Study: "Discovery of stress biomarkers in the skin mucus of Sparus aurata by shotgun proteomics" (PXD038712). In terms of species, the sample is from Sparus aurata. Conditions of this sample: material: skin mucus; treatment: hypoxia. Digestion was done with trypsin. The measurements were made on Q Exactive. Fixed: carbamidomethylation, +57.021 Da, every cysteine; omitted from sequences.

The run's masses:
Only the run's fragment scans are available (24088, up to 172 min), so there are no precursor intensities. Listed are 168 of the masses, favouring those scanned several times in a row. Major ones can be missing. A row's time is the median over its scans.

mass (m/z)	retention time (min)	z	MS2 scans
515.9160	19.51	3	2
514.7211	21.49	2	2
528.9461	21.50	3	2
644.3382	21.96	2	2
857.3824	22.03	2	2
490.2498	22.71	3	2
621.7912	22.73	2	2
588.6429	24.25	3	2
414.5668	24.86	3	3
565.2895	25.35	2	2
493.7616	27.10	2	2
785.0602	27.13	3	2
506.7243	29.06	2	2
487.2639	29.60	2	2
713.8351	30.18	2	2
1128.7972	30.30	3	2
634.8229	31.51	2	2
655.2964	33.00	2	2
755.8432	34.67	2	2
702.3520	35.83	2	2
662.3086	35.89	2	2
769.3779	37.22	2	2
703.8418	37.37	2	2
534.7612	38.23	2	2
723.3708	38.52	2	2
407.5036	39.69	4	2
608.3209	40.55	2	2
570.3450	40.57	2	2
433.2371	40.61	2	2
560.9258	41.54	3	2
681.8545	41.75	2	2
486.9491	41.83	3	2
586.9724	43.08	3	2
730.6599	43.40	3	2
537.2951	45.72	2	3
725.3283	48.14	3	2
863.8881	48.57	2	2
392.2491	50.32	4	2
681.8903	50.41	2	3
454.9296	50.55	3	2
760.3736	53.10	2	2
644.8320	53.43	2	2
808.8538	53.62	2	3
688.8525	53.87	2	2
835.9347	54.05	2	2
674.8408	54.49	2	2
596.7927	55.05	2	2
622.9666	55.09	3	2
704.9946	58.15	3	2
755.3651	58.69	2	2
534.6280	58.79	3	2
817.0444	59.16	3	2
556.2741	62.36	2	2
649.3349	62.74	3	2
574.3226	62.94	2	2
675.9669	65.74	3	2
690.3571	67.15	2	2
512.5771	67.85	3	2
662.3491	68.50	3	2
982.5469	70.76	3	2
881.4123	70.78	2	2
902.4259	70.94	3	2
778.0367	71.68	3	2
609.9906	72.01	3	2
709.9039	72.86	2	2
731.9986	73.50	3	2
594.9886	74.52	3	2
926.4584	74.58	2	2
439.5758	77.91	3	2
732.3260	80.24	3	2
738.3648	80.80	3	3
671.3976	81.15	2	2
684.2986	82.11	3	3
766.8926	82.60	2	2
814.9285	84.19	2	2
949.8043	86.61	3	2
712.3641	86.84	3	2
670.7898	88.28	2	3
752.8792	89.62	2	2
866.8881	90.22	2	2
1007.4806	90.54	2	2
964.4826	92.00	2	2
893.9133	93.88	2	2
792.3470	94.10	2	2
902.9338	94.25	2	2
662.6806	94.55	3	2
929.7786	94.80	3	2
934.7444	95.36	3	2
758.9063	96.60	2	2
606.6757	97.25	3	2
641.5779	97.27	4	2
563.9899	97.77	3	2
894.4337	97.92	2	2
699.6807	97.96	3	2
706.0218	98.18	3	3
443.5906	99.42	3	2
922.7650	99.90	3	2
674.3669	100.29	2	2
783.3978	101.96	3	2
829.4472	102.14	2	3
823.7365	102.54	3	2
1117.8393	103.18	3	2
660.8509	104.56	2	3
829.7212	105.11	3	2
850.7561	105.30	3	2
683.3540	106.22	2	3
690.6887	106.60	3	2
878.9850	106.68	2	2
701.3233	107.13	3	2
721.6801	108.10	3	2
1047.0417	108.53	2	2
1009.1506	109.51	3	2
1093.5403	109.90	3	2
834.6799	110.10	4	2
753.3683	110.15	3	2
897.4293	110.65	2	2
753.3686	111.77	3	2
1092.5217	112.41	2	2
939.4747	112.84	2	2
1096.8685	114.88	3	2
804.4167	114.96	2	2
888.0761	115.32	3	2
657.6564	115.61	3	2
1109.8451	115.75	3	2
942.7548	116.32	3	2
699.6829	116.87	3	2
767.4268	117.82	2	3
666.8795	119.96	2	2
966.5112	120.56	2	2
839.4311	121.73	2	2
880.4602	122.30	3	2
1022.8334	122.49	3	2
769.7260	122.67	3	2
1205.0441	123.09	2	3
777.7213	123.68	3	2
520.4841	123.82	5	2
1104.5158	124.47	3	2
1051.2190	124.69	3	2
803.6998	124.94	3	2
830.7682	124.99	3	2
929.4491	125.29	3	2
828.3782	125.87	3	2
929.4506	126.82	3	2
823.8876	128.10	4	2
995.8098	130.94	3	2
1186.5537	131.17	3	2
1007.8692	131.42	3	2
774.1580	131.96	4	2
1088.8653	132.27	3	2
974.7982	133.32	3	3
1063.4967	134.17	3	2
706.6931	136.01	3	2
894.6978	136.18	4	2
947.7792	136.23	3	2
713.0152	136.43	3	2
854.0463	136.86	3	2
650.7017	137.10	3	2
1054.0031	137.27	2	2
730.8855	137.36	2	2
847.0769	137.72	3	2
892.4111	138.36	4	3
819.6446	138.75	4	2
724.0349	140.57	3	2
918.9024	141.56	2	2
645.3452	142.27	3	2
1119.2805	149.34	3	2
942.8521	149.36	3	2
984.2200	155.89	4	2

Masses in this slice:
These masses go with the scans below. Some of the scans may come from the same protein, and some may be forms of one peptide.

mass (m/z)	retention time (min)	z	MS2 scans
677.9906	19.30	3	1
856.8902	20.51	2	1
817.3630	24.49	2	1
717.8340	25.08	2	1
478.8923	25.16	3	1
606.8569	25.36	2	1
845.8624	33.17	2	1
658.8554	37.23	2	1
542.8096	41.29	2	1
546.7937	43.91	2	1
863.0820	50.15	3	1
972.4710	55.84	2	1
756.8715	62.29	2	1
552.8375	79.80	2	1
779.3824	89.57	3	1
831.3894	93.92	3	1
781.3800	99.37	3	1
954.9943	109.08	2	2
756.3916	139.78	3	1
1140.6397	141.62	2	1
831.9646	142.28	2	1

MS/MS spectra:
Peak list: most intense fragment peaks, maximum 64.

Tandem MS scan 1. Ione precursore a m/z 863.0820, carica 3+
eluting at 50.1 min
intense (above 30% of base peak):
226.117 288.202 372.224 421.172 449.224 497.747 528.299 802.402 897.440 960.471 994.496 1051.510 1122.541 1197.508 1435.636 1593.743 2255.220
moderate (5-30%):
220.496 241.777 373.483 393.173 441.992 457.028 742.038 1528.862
ID: GAPGDRGEAGPAGPAGFAGPPGADGQPGAK (prob. 0.60)
Source protein: Collagen, type I, alpha 1b (COL1A1, A0A671YFV1), if the peptide is right
Peak annotations:
m/z 372.224: y4
m/z 897.440: y10
m/z 449.224: y10++
m/z 994.496: y11
m/z 497.747: y11++
m/z 1051.510: y12
m/z 1122.541: y13
m/z 226.117: b3
m/z 1593.743: b19

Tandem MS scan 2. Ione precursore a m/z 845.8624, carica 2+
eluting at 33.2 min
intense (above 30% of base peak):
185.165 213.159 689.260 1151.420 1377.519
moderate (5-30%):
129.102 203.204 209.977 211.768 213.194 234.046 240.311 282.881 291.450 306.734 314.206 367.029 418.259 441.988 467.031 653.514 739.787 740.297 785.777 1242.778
ID: LVTPEDDEEEEEEK (prob. 0.60)
Source protein: Protein VAC14 homolog (VAC14, A0A671XQQ6), if the peptide is right
Peak annotations:
m/z 1151.420: y9
m/z 1377.519: y11
m/z 689.260: y11++
m/z 739.787: y12++
m/z 213.159: b2
m/z 314.206: b3
m/z 129.102: y1-H2O
m/z 185.165: a2

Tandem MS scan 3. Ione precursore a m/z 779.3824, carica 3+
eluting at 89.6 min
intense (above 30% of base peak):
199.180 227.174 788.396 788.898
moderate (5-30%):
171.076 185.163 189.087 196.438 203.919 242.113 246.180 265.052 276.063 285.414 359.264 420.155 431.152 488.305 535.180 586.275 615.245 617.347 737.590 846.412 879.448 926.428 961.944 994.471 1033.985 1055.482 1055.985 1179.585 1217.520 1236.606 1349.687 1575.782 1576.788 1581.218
ID: ILSTACDPELGGKDFDEELVK (prob. 0.99)
Source protein: Heat shock protein 4b (HSPA4, A0A671WZR4)
Peak annotations:
m/z 246.180: y2
m/z 359.264: y3
m/z 488.305: y4
m/z 617.347: y5
m/z 879.448: y7
m/z 994.471: y8
m/z 1179.585: y10
m/z 1236.606: y11
m/z 1349.687: y12
m/z 1575.782: y14
m/z 788.396: y14++
m/z 1055.482: y19++
m/z 227.174: b2
m/z 199.180: a2
m/z 171.076: int. ST-H2O
m/z 189.087: int. ST
m/z 276.063: int. CD
m/z 420.155: int. STAC
m/z 1055.985: y19++ isotope
m/z 1576.788: y14 isotope

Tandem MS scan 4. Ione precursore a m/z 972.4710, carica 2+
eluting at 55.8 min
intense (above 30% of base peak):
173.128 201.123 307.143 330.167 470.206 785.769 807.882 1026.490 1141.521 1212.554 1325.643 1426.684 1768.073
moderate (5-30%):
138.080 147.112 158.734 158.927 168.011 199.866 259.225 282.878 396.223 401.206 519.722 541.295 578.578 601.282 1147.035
ID: SLESTTLADKEGEIYCK (prob. 0.99)
Source protein: Cysteine and glycine-rich protein 1 (CSRP1, A0A671WEY6)
Peak annotations:
m/z 147.112: y1
m/z 307.143: y2
m/z 470.206: y3
m/z 1026.490: y8
m/z 1141.521: y9
m/z 1212.554: y10
m/z 1325.643: y11
m/z 1426.684: y12
m/z 807.882: y14++
m/z 201.123: b2
m/z 330.167: b3
m/z 601.282: b6-H2O
m/z 173.128: a2

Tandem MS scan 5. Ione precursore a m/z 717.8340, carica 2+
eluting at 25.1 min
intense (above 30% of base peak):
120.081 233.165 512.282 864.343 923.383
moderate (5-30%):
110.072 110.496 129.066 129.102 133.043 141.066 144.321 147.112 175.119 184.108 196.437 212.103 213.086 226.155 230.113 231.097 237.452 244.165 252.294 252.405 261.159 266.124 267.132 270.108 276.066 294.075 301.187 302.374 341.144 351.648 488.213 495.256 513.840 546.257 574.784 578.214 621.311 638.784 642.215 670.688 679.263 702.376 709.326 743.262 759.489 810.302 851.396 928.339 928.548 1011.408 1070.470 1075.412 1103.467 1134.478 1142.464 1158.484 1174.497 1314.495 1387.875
ID: LFACCRDPNGPK (prob. 0.98)
Source protein: C-factor-like (LOC115575889, A0A671YXM1)
Peak annotations:
m/z 147.112: y1
m/z 244.165: y2
m/z 301.187: y3
m/z 512.282: y5
m/z 1103.467: y9
m/z 1174.497: y10
m/z 261.159: b2
m/z 923.383: b7
m/z 1134.478: b9
m/z 129.102: y1-H2O
m/z 226.155: y2-H2O
m/z 495.256: y5-NH3
m/z 233.165: a2
m/z 120.081: immonium F
m/z 133.043: immonium C(cam)
Probable second peptide in the scan: AGTEFGQTCCM[Oxidation]R (2+), giving b2 129.066, y1 175.119, b3 230.113, y4 642.215, y5 743.262, y7 928.339, y8 1075.412

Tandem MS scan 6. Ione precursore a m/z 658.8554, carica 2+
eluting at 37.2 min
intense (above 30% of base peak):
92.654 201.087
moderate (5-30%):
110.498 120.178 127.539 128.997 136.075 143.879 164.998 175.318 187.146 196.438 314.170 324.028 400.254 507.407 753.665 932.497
ID: AELASTSVSAGPVK (prob. 0.90)
Source protein: Uncharacterized protein (A0A671U6I0)
Peak annotations:
m/z 400.254: y4
m/z 932.497: y10
m/z 201.087: b2
m/z 314.170: b3

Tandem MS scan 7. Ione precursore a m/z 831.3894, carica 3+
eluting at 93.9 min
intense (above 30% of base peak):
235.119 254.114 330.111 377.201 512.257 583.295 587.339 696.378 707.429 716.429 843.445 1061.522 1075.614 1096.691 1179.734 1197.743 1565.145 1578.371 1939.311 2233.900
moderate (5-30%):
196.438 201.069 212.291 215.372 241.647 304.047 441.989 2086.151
ID: MSEPSSIQESQNLSMFLANHNK (prob. 0.60)
Source protein: Cytoplasmic FMR1-interacting protein (CYFIP1, A0A671VVB8), if the peptide is right
Peak annotations:
m/z 512.257: y4
m/z 583.295: y5
m/z 696.378: y6
m/z 843.445: y7
m/z 1061.522: y9
m/z 201.069: b2-H2O
m/z 330.111: b3-H2O

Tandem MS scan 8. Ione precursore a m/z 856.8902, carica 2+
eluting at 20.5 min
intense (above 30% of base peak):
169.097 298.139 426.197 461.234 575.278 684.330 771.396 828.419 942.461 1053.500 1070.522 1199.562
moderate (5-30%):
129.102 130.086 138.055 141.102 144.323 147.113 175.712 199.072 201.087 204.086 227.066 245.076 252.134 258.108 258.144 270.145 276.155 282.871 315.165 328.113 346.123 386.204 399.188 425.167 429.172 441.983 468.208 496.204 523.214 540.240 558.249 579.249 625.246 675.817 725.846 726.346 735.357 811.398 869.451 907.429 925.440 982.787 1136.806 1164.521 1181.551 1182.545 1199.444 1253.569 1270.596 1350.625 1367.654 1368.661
ID: EDTPAEQNGPVNGQEK (prob. 0.99)
Source protein: Heat shock protein 4b (HSPA4, A0A671WZR4)
Peak annotations:
m/z 147.113: y1
m/z 276.155: y2
m/z 461.234: y4
m/z 575.278: y5
m/z 771.396: y7
m/z 828.419: y8
m/z 942.461: y9
m/z 1070.522: y10
m/z 1199.562: y11
m/z 1270.596: y12
m/z 1367.654: y13
m/z 684.330: y13++
m/z 245.076: b2
m/z 346.123: b3
m/z 129.102: y1-H2O
m/z 130.086: y1-NH3
m/z 258.144: y2-H2O
m/z 386.204: y3-H2O
m/z 558.249: y5-NH3
m/z 811.398: y8-NH3
m/z 925.440: y9-NH3
m/z 1053.500: y10-NH3
m/z 1181.551: y11-H2O
m/z 1182.545: y11-NH3
m/z 1253.569: y12-NH3
m/z 1350.625: y13-NH3
m/z 675.817: y13-NH3++
m/z 725.846: y14-H2O++
m/z 726.346: y14-NH3++
m/z 227.066: b2-H2O
m/z 328.113: b3-H2O
m/z 425.167: b4-H2O
m/z 496.204: b5-H2O
m/z 625.246: b6-H2O
m/z 141.102: int. PA-CO
m/z 169.097: int. PA
m/z 201.087: int. AE
m/z 252.134: int. TPA-H2O
m/z 258.108: int. EQ
m/z 270.145: int. TPA
m/z 298.139: int. PAE
m/z 399.188: int. TPAE
m/z 426.197: int. PAEQ
m/z 429.172: int. EQNG
m/z 540.240: int. PAEQN
m/z 1368.661: y13 isotope

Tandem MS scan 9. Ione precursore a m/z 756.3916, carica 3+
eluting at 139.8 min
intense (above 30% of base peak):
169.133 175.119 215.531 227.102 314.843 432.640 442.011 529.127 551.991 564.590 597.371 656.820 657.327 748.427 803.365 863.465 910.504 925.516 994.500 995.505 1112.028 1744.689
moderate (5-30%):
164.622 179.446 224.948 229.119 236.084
ID: IRDLVPESQAYMDLLAFER picked at isotope +1 (prob. 0.90)
Source protein: SWI/SNF related BAF chromatin remodeling complex subunit D2 (SMARCD2, A0A671UHL1)
Peak annotations:
m/z 175.119: y1
m/z 748.427: y6
m/z 863.465: y7
m/z 994.500: y8
m/z 597.371: b5
m/z 910.504: b8
m/z 995.505: y8 isotope

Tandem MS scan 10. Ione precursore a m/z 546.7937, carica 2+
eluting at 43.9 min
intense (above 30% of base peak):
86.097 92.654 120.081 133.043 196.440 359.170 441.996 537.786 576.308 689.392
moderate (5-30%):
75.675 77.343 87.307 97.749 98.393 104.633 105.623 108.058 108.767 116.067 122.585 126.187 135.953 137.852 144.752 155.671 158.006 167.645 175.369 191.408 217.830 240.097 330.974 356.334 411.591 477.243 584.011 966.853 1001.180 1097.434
ID: QGAFLVNTSR (prob. 0.90)
Source protein: C-terminal binding protein 1 (ctbp1, A0A671VHQ3)
Peak annotations:
m/z 477.243: y4
m/z 576.308: y5
m/z 689.392: y6
m/z 240.097: b3-NH3
m/z 537.786: precursor-H2O++
m/z 86.097: immonium L/I
m/z 120.081: immonium F

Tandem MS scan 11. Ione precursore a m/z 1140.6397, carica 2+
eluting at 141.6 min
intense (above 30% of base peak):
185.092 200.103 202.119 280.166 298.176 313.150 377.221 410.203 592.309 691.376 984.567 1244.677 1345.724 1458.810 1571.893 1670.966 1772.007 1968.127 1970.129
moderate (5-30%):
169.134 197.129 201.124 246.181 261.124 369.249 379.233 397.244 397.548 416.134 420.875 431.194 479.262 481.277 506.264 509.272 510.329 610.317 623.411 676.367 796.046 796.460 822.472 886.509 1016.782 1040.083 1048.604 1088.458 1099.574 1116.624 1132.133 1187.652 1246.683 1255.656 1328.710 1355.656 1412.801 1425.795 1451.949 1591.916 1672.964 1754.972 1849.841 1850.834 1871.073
ID: [Acetyl]-AAQPVTVLITGANRGLGLEMVK (prob. 0.99)
Source protein: C-factor-like (LOC115575889, A0A671YXM1)
Peak annotations:
m/z 246.181: y2
m/z 377.221: y3
m/z 506.264: y4
m/z 676.367: y6
m/z 1116.624: y10
m/z 1187.652: y11
m/z 1244.677: y12
m/z 1345.724: y13
m/z 1458.810: y14
m/z 1571.893: y15
m/z 1670.966: y16
m/z 1772.007: y17
m/z 886.509: y17++
m/z 1871.073: y18
m/z 1968.127: y19
m/z 984.567: y19++
m/z 1048.604: y20++
m/z 185.092: b2
m/z 313.150: b3
m/z 410.203: b4
m/z 509.272: b5
m/z 610.317: b6
m/z 822.472: b8
m/z 1754.972: y17-NH3
m/z 1040.083: y20-NH3++
m/z 592.309: b6-H2O
m/z 691.376: b7-H2O
m/z 481.277: a5
m/z 1132.133: precursor-NH3++
m/z 169.134: int. PV-CO
m/z 197.129: int. PV
m/z 200.103: int. AQ
m/z 201.124: int. VT
m/z 280.166: int. PVT-H2O
m/z 298.176: int. PVT
m/z 397.244: int. PVTV
m/z 431.194: int. GLEM
m/z 510.329: int. PVTVL
m/z 623.411: int. PVTVLI

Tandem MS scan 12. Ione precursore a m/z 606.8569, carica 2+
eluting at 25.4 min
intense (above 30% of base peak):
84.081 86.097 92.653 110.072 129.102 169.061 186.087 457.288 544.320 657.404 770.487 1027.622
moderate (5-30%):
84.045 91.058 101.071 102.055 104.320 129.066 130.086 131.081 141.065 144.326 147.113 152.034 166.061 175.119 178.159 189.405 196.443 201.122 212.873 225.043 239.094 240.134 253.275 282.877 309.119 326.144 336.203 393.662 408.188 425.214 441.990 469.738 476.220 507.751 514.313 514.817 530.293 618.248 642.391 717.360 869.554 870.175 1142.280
ID: GQGTVLLSGPRK (prob. 0.99)
Source protein: Ribosomal protein L18 (RPL18, A0A671XAA5)
Peak annotations:
m/z 147.113: y1
m/z 457.288: y4
m/z 544.320: y5
m/z 657.404: y6
m/z 770.487: y7
m/z 869.554: y8
m/z 1027.622: y10
m/z 514.313: y10++
m/z 186.087: b2
m/z 129.102: y1-H2O
m/z 130.086: y1-NH3
m/z 169.061: b2-NH3
m/z 326.144: b4-H2O
m/z 425.214: b5-H2O
m/z 201.122: int. TV
m/z 84.045: immonium Q-NH3
m/z 84.081: immonium K-NH3
m/z 86.097: immonium L/I
m/z 101.071: immonium Q
m/z 514.817: y10++ isotope

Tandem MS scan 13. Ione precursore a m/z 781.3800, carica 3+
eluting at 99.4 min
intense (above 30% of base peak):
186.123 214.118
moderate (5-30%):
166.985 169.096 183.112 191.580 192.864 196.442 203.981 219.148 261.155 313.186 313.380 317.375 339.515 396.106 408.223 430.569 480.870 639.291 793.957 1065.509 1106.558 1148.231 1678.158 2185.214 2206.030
ID: NVVFVDLGHSGYQTSVCAFNK (prob. 0.90)
Source protein: Heat shock protein 4b (HSPA4, A0A671WZR4)
Peak annotations:
m/z 261.155: y2
m/z 408.223: y3
m/z 639.291: y5
m/z 214.118: b2
m/z 313.186: b3
m/z 186.123: a2

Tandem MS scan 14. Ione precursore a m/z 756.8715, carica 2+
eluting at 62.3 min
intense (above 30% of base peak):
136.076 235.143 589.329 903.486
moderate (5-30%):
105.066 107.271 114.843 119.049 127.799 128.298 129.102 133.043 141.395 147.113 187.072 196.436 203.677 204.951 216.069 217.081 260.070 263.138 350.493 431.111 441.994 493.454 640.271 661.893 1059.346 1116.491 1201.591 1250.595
ID: VYSEMSQVTNNLK (prob. 0.90)
Source protein: Tubulin tyrosine ligase-like family, member 12 (TTLL12, A0A671VTM9)
Peak annotations:
m/z 147.113: y1
m/z 589.329: y5
m/z 903.486: y8
m/z 1250.595: y11
m/z 263.138: b2
m/z 129.102: y1-H2O
m/z 235.143: a2
m/z 217.081: int. SE
m/z 136.076: immonium Y

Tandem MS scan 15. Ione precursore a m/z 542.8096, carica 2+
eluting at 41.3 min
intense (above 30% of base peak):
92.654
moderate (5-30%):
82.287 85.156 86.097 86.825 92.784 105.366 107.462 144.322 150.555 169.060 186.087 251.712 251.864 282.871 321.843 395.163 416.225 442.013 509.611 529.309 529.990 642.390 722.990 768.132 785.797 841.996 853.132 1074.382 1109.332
Against scan 12, this peptide measures about 128.09 Da lighter. Recurring here: scan 12's b2. Shifted by that mass: scan 12's y5 to 416.225 (y4 here), y6 to 529.309 (y5 here), y7 to 642.390 (y6 here).
ID: GQGTVLLSGPR (prob. 0.90)
Source protein: Ribosomal protein L18 (RPL18, A0A671XAA5)
Peak annotations:
m/z 416.225: y4
m/z 529.309: y5
m/z 642.390: y6
m/z 186.087: b2
m/z 169.060: b2-NH3
m/z 86.097: immonium L/I

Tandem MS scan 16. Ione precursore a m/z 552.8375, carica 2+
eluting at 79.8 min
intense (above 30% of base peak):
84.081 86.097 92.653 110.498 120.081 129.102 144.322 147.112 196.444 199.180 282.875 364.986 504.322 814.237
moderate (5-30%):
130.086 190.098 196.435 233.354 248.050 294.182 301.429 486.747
ID: no reliable match

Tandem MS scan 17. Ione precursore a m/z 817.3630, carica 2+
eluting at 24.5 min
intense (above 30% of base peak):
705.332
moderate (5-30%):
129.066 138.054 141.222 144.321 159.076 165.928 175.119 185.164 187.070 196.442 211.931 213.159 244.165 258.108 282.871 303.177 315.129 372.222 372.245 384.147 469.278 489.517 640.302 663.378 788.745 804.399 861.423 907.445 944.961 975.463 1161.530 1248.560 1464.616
ID: GEAGASGENGVPGTM[Oxidation]GAR (prob. 0.98)
Source protein: Collagen, type I, alpha 1b (COL1A1, A0A671YFV1)
Peak annotations:
m/z 175.119: y1
m/z 303.177: y3
m/z 705.332: y7
m/z 804.399: y8
m/z 861.423: y9
m/z 975.463: y10
m/z 1161.530: y12
m/z 1248.560: y13
m/z 187.070: b2
m/z 258.108: b3
m/z 315.129: b4
m/z 159.076: a2
m/z 129.066: int. AG

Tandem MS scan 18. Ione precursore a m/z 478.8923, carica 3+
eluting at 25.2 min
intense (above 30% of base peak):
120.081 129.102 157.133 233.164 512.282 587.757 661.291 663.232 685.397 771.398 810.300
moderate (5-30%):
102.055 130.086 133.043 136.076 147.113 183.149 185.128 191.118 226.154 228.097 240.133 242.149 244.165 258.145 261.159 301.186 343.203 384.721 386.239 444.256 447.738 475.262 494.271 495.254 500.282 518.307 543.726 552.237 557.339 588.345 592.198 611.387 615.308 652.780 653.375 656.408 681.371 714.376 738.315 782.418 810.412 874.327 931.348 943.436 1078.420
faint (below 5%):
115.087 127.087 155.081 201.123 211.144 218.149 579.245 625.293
The same neutral mass as scan 5, in a different charge state and at about the same time. Shared peaks include that scan's b2, y1, y2, y3 and y5.
ID: LFACCRDPNGPK (prob. 0.99)
Source protein: C-factor-like (LOC115575889, A0A671YXM1)
Peak annotations:
m/z 147.113: y1
m/z 244.165: y2
m/z 301.186: y3
m/z 512.282: y5
m/z 943.436: y8
m/z 552.237: y9++
m/z 587.757: y10++
m/z 661.291: y11++
m/z 261.159: b2
m/z 129.102: y1-H2O
m/z 130.086: y1-NH3
m/z 226.154: y2-H2O
m/z 495.254: y5-NH3
m/z 543.726: y9-NH3++
m/z 579.245: y10-NH3++
m/z 652.780: y11-NH3++
m/z 233.164: a2
m/z 592.198: int. CCRD
m/z 120.081: immonium F
m/z 133.043: immonium C(cam)

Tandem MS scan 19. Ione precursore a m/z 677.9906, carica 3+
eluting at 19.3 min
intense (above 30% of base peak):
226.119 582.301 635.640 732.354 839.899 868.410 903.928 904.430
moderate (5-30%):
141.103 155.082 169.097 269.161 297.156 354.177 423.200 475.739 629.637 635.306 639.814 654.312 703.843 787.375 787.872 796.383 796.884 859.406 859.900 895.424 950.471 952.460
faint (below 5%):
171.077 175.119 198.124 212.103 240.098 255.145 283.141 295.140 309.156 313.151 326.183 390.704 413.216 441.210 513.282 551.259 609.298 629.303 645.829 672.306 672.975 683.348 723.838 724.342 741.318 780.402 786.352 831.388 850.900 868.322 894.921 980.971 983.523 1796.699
ID: AGPAGSQGQDGRP[Oxidation]GPP[Oxidation]GPSGPR (prob. 0.70)
Source protein: Collagen, type I, alpha 1b (COL1A1, A0A671YFV1), if the peptide is right
Peak annotations:
m/z 175.119: y1
m/z 513.282: y5
m/z 683.348: y7
m/z 780.402: y8
m/z 390.704: y8++
m/z 950.471: y10
m/z 475.739: y10++
m/z 582.301: y12++
m/z 639.814: y13++
m/z 703.843: y14++
m/z 732.354: y15++
m/z 796.383: y16++
m/z 839.899: y17++
m/z 868.410: y18++
m/z 903.928: y19++
m/z 952.460: y20++
m/z 635.306: y20+++
m/z 980.971: y21++
m/z 654.312: y21+++
m/z 226.119: b3
m/z 297.156: b4
m/z 354.177: b5
m/z 441.210: b6
m/z 255.145: y2-NH3
m/z 723.838: y15-NH3++
m/z 787.375: y16-H2O++
m/z 787.872: y16-NH3++
m/z 831.388: y17-NH3++
m/z 859.406: y18-H2O++
m/z 859.900: y18-NH3++
m/z 894.921: y19-H2O++
m/z 895.424: y19-NH3++
m/z 423.200: b6-H2O
m/z 551.259: b7-H2O
m/z 198.124: a3
m/z 269.161: a4
m/z 326.183: a5
m/z 413.216: a6
m/z 141.103: int. PA-CO
m/z 155.082: int. GP
m/z 169.097: int. PA
m/z 171.077: int. P[Oxidation]G
m/z 283.141: int. GPAG
m/z 313.151: int. PAGS
m/z 635.640: y20+++ isotope
m/z 724.342: y15-NH3++ isotope
m/z 796.884: y16++ isotope
m/z 904.430: y19++ isotope

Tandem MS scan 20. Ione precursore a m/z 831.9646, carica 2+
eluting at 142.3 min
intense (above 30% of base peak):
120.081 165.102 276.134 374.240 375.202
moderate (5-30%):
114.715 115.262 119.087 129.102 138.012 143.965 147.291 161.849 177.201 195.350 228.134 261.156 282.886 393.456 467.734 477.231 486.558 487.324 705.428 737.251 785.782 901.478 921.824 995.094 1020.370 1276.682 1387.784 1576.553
ID: FQVLNNEIFAILNK (prob. 0.90)
Source protein: Cytoplasmic FMR1-interacting protein (CYFIP1, A0A671VVB8)
Peak annotations:
m/z 261.156: y2
m/z 374.240: y3
m/z 487.324: y4
m/z 705.428: y6
m/z 1387.784: y12
m/z 276.134: b2
m/z 375.202: b3
m/z 129.102: y1-H2O
m/z 228.134: int. QV
m/z 120.081: immonium F

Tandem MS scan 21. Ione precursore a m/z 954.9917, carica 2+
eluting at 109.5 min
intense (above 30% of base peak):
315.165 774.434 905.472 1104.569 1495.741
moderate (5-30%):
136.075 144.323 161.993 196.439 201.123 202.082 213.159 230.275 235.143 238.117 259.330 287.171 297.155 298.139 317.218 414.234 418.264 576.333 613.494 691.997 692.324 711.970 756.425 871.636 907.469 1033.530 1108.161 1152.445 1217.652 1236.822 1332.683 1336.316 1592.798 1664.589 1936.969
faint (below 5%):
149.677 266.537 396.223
ID: NSLVYDIAQMPTGTTGIK (prob. 0.99)
Source protein: Heat shock protein 4b (HSPA4, A0A671WZR4)
Peak annotations:
m/z 317.218: y3
m/z 418.264: y4
m/z 576.333: y6
m/z 774.434: y8
m/z 905.472: y9
m/z 1033.530: y10
m/z 1104.569: y11
m/z 1217.652: y12
m/z 1332.683: y13
m/z 1495.741: y14
m/z 202.082: b2
m/z 315.165: b3
m/z 414.234: b4
m/z 692.324: b6
m/z 756.425: y8-H2O
m/z 297.155: b3-H2O
m/z 298.139: b3-NH3
m/z 396.223: b4-H2O
m/z 287.171: a3
m/z 201.123: int. SL
m/z 213.159: int. LV
m/z 136.075: immonium Y

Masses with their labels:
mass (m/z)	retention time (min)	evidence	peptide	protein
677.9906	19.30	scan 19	AGPAGSQGQDGRP[Oxidation]GPP[Oxidation]GPSGPR (uncertain)	COL1A1, if the peptide is right
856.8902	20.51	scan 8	EDTPAEQNGPVNGQEK	HSPA4
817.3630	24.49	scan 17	GEAGASGENGVPGTM[Oxidation]GAR	COL1A1
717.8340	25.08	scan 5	LFACCRDPNGPK	C-factor-like (A0A671YXM1)
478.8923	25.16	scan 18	LFACCRDPNGPK	C-factor-like (A0A671YXM1)
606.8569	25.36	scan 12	GQGTVLLSGPRK	RPL18
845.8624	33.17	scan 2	LVTPEDDEEEEEEK (uncertain)	VAC14, if the peptide is right
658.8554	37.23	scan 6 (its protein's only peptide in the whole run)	AELASTSVSAGPVK	Uncharacterized protein (A0A671U6I0) (rests on one peptide)
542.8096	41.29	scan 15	GQGTVLLSGPR	RPL18
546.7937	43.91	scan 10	QGAFLVNTSR	ctbp1
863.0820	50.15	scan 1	GAPGDRGEAGPAGPAGFAGPPGADGQPGAK (uncertain)	COL1A1, if the peptide is right
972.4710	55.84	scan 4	SLESTTLADKEGEIYCK	CSRP1
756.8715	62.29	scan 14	VYSEMSQVTNNLK	TTLL12
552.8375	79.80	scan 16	unlabelled	-
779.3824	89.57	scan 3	ILSTACDPELGGKDFDEELVK	HSPA4
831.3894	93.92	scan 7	MSEPSSIQESQNLSMFLANHNK (uncertain)	CYFIP1, if the peptide is right
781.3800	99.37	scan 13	NVVFVDLGHSGYQTSVCAFNK	HSPA4
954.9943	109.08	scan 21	NSLVYDIAQMPTGTTGIK	HSPA4
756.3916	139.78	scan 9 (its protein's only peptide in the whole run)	IRDLVPESQAYMDLLAFER picked at isotope +1	SMARCD2 (rests on one peptide)
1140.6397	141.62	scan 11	[Acetyl]-AAQPVTVLITGANRGLGLEMVK	C-factor-like (A0A671YXM1)
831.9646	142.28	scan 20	FQVLNNEIFAILNK	CYFIP1

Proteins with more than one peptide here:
- Scans 3, 8, 13 and 21: 4 peptides of Heat shock protein 4b (HSPA4, A0A671WZR4). These scans cover residues 85-102, 197-217, 222-242 and 803-818 of its 849 residues.
- Scans 5, 11 and 18: 2 peptides of C-factor-like (LOC115575889, A0A671YXM1). These scans cover residues 2-23 and 35-46 of its 256 residues.
- Scans 12 and 15: 2 peptides of Ribosomal protein L18 (RPL18, A0A671XAA5). These scans cover residues 172-183 of its 227 residues.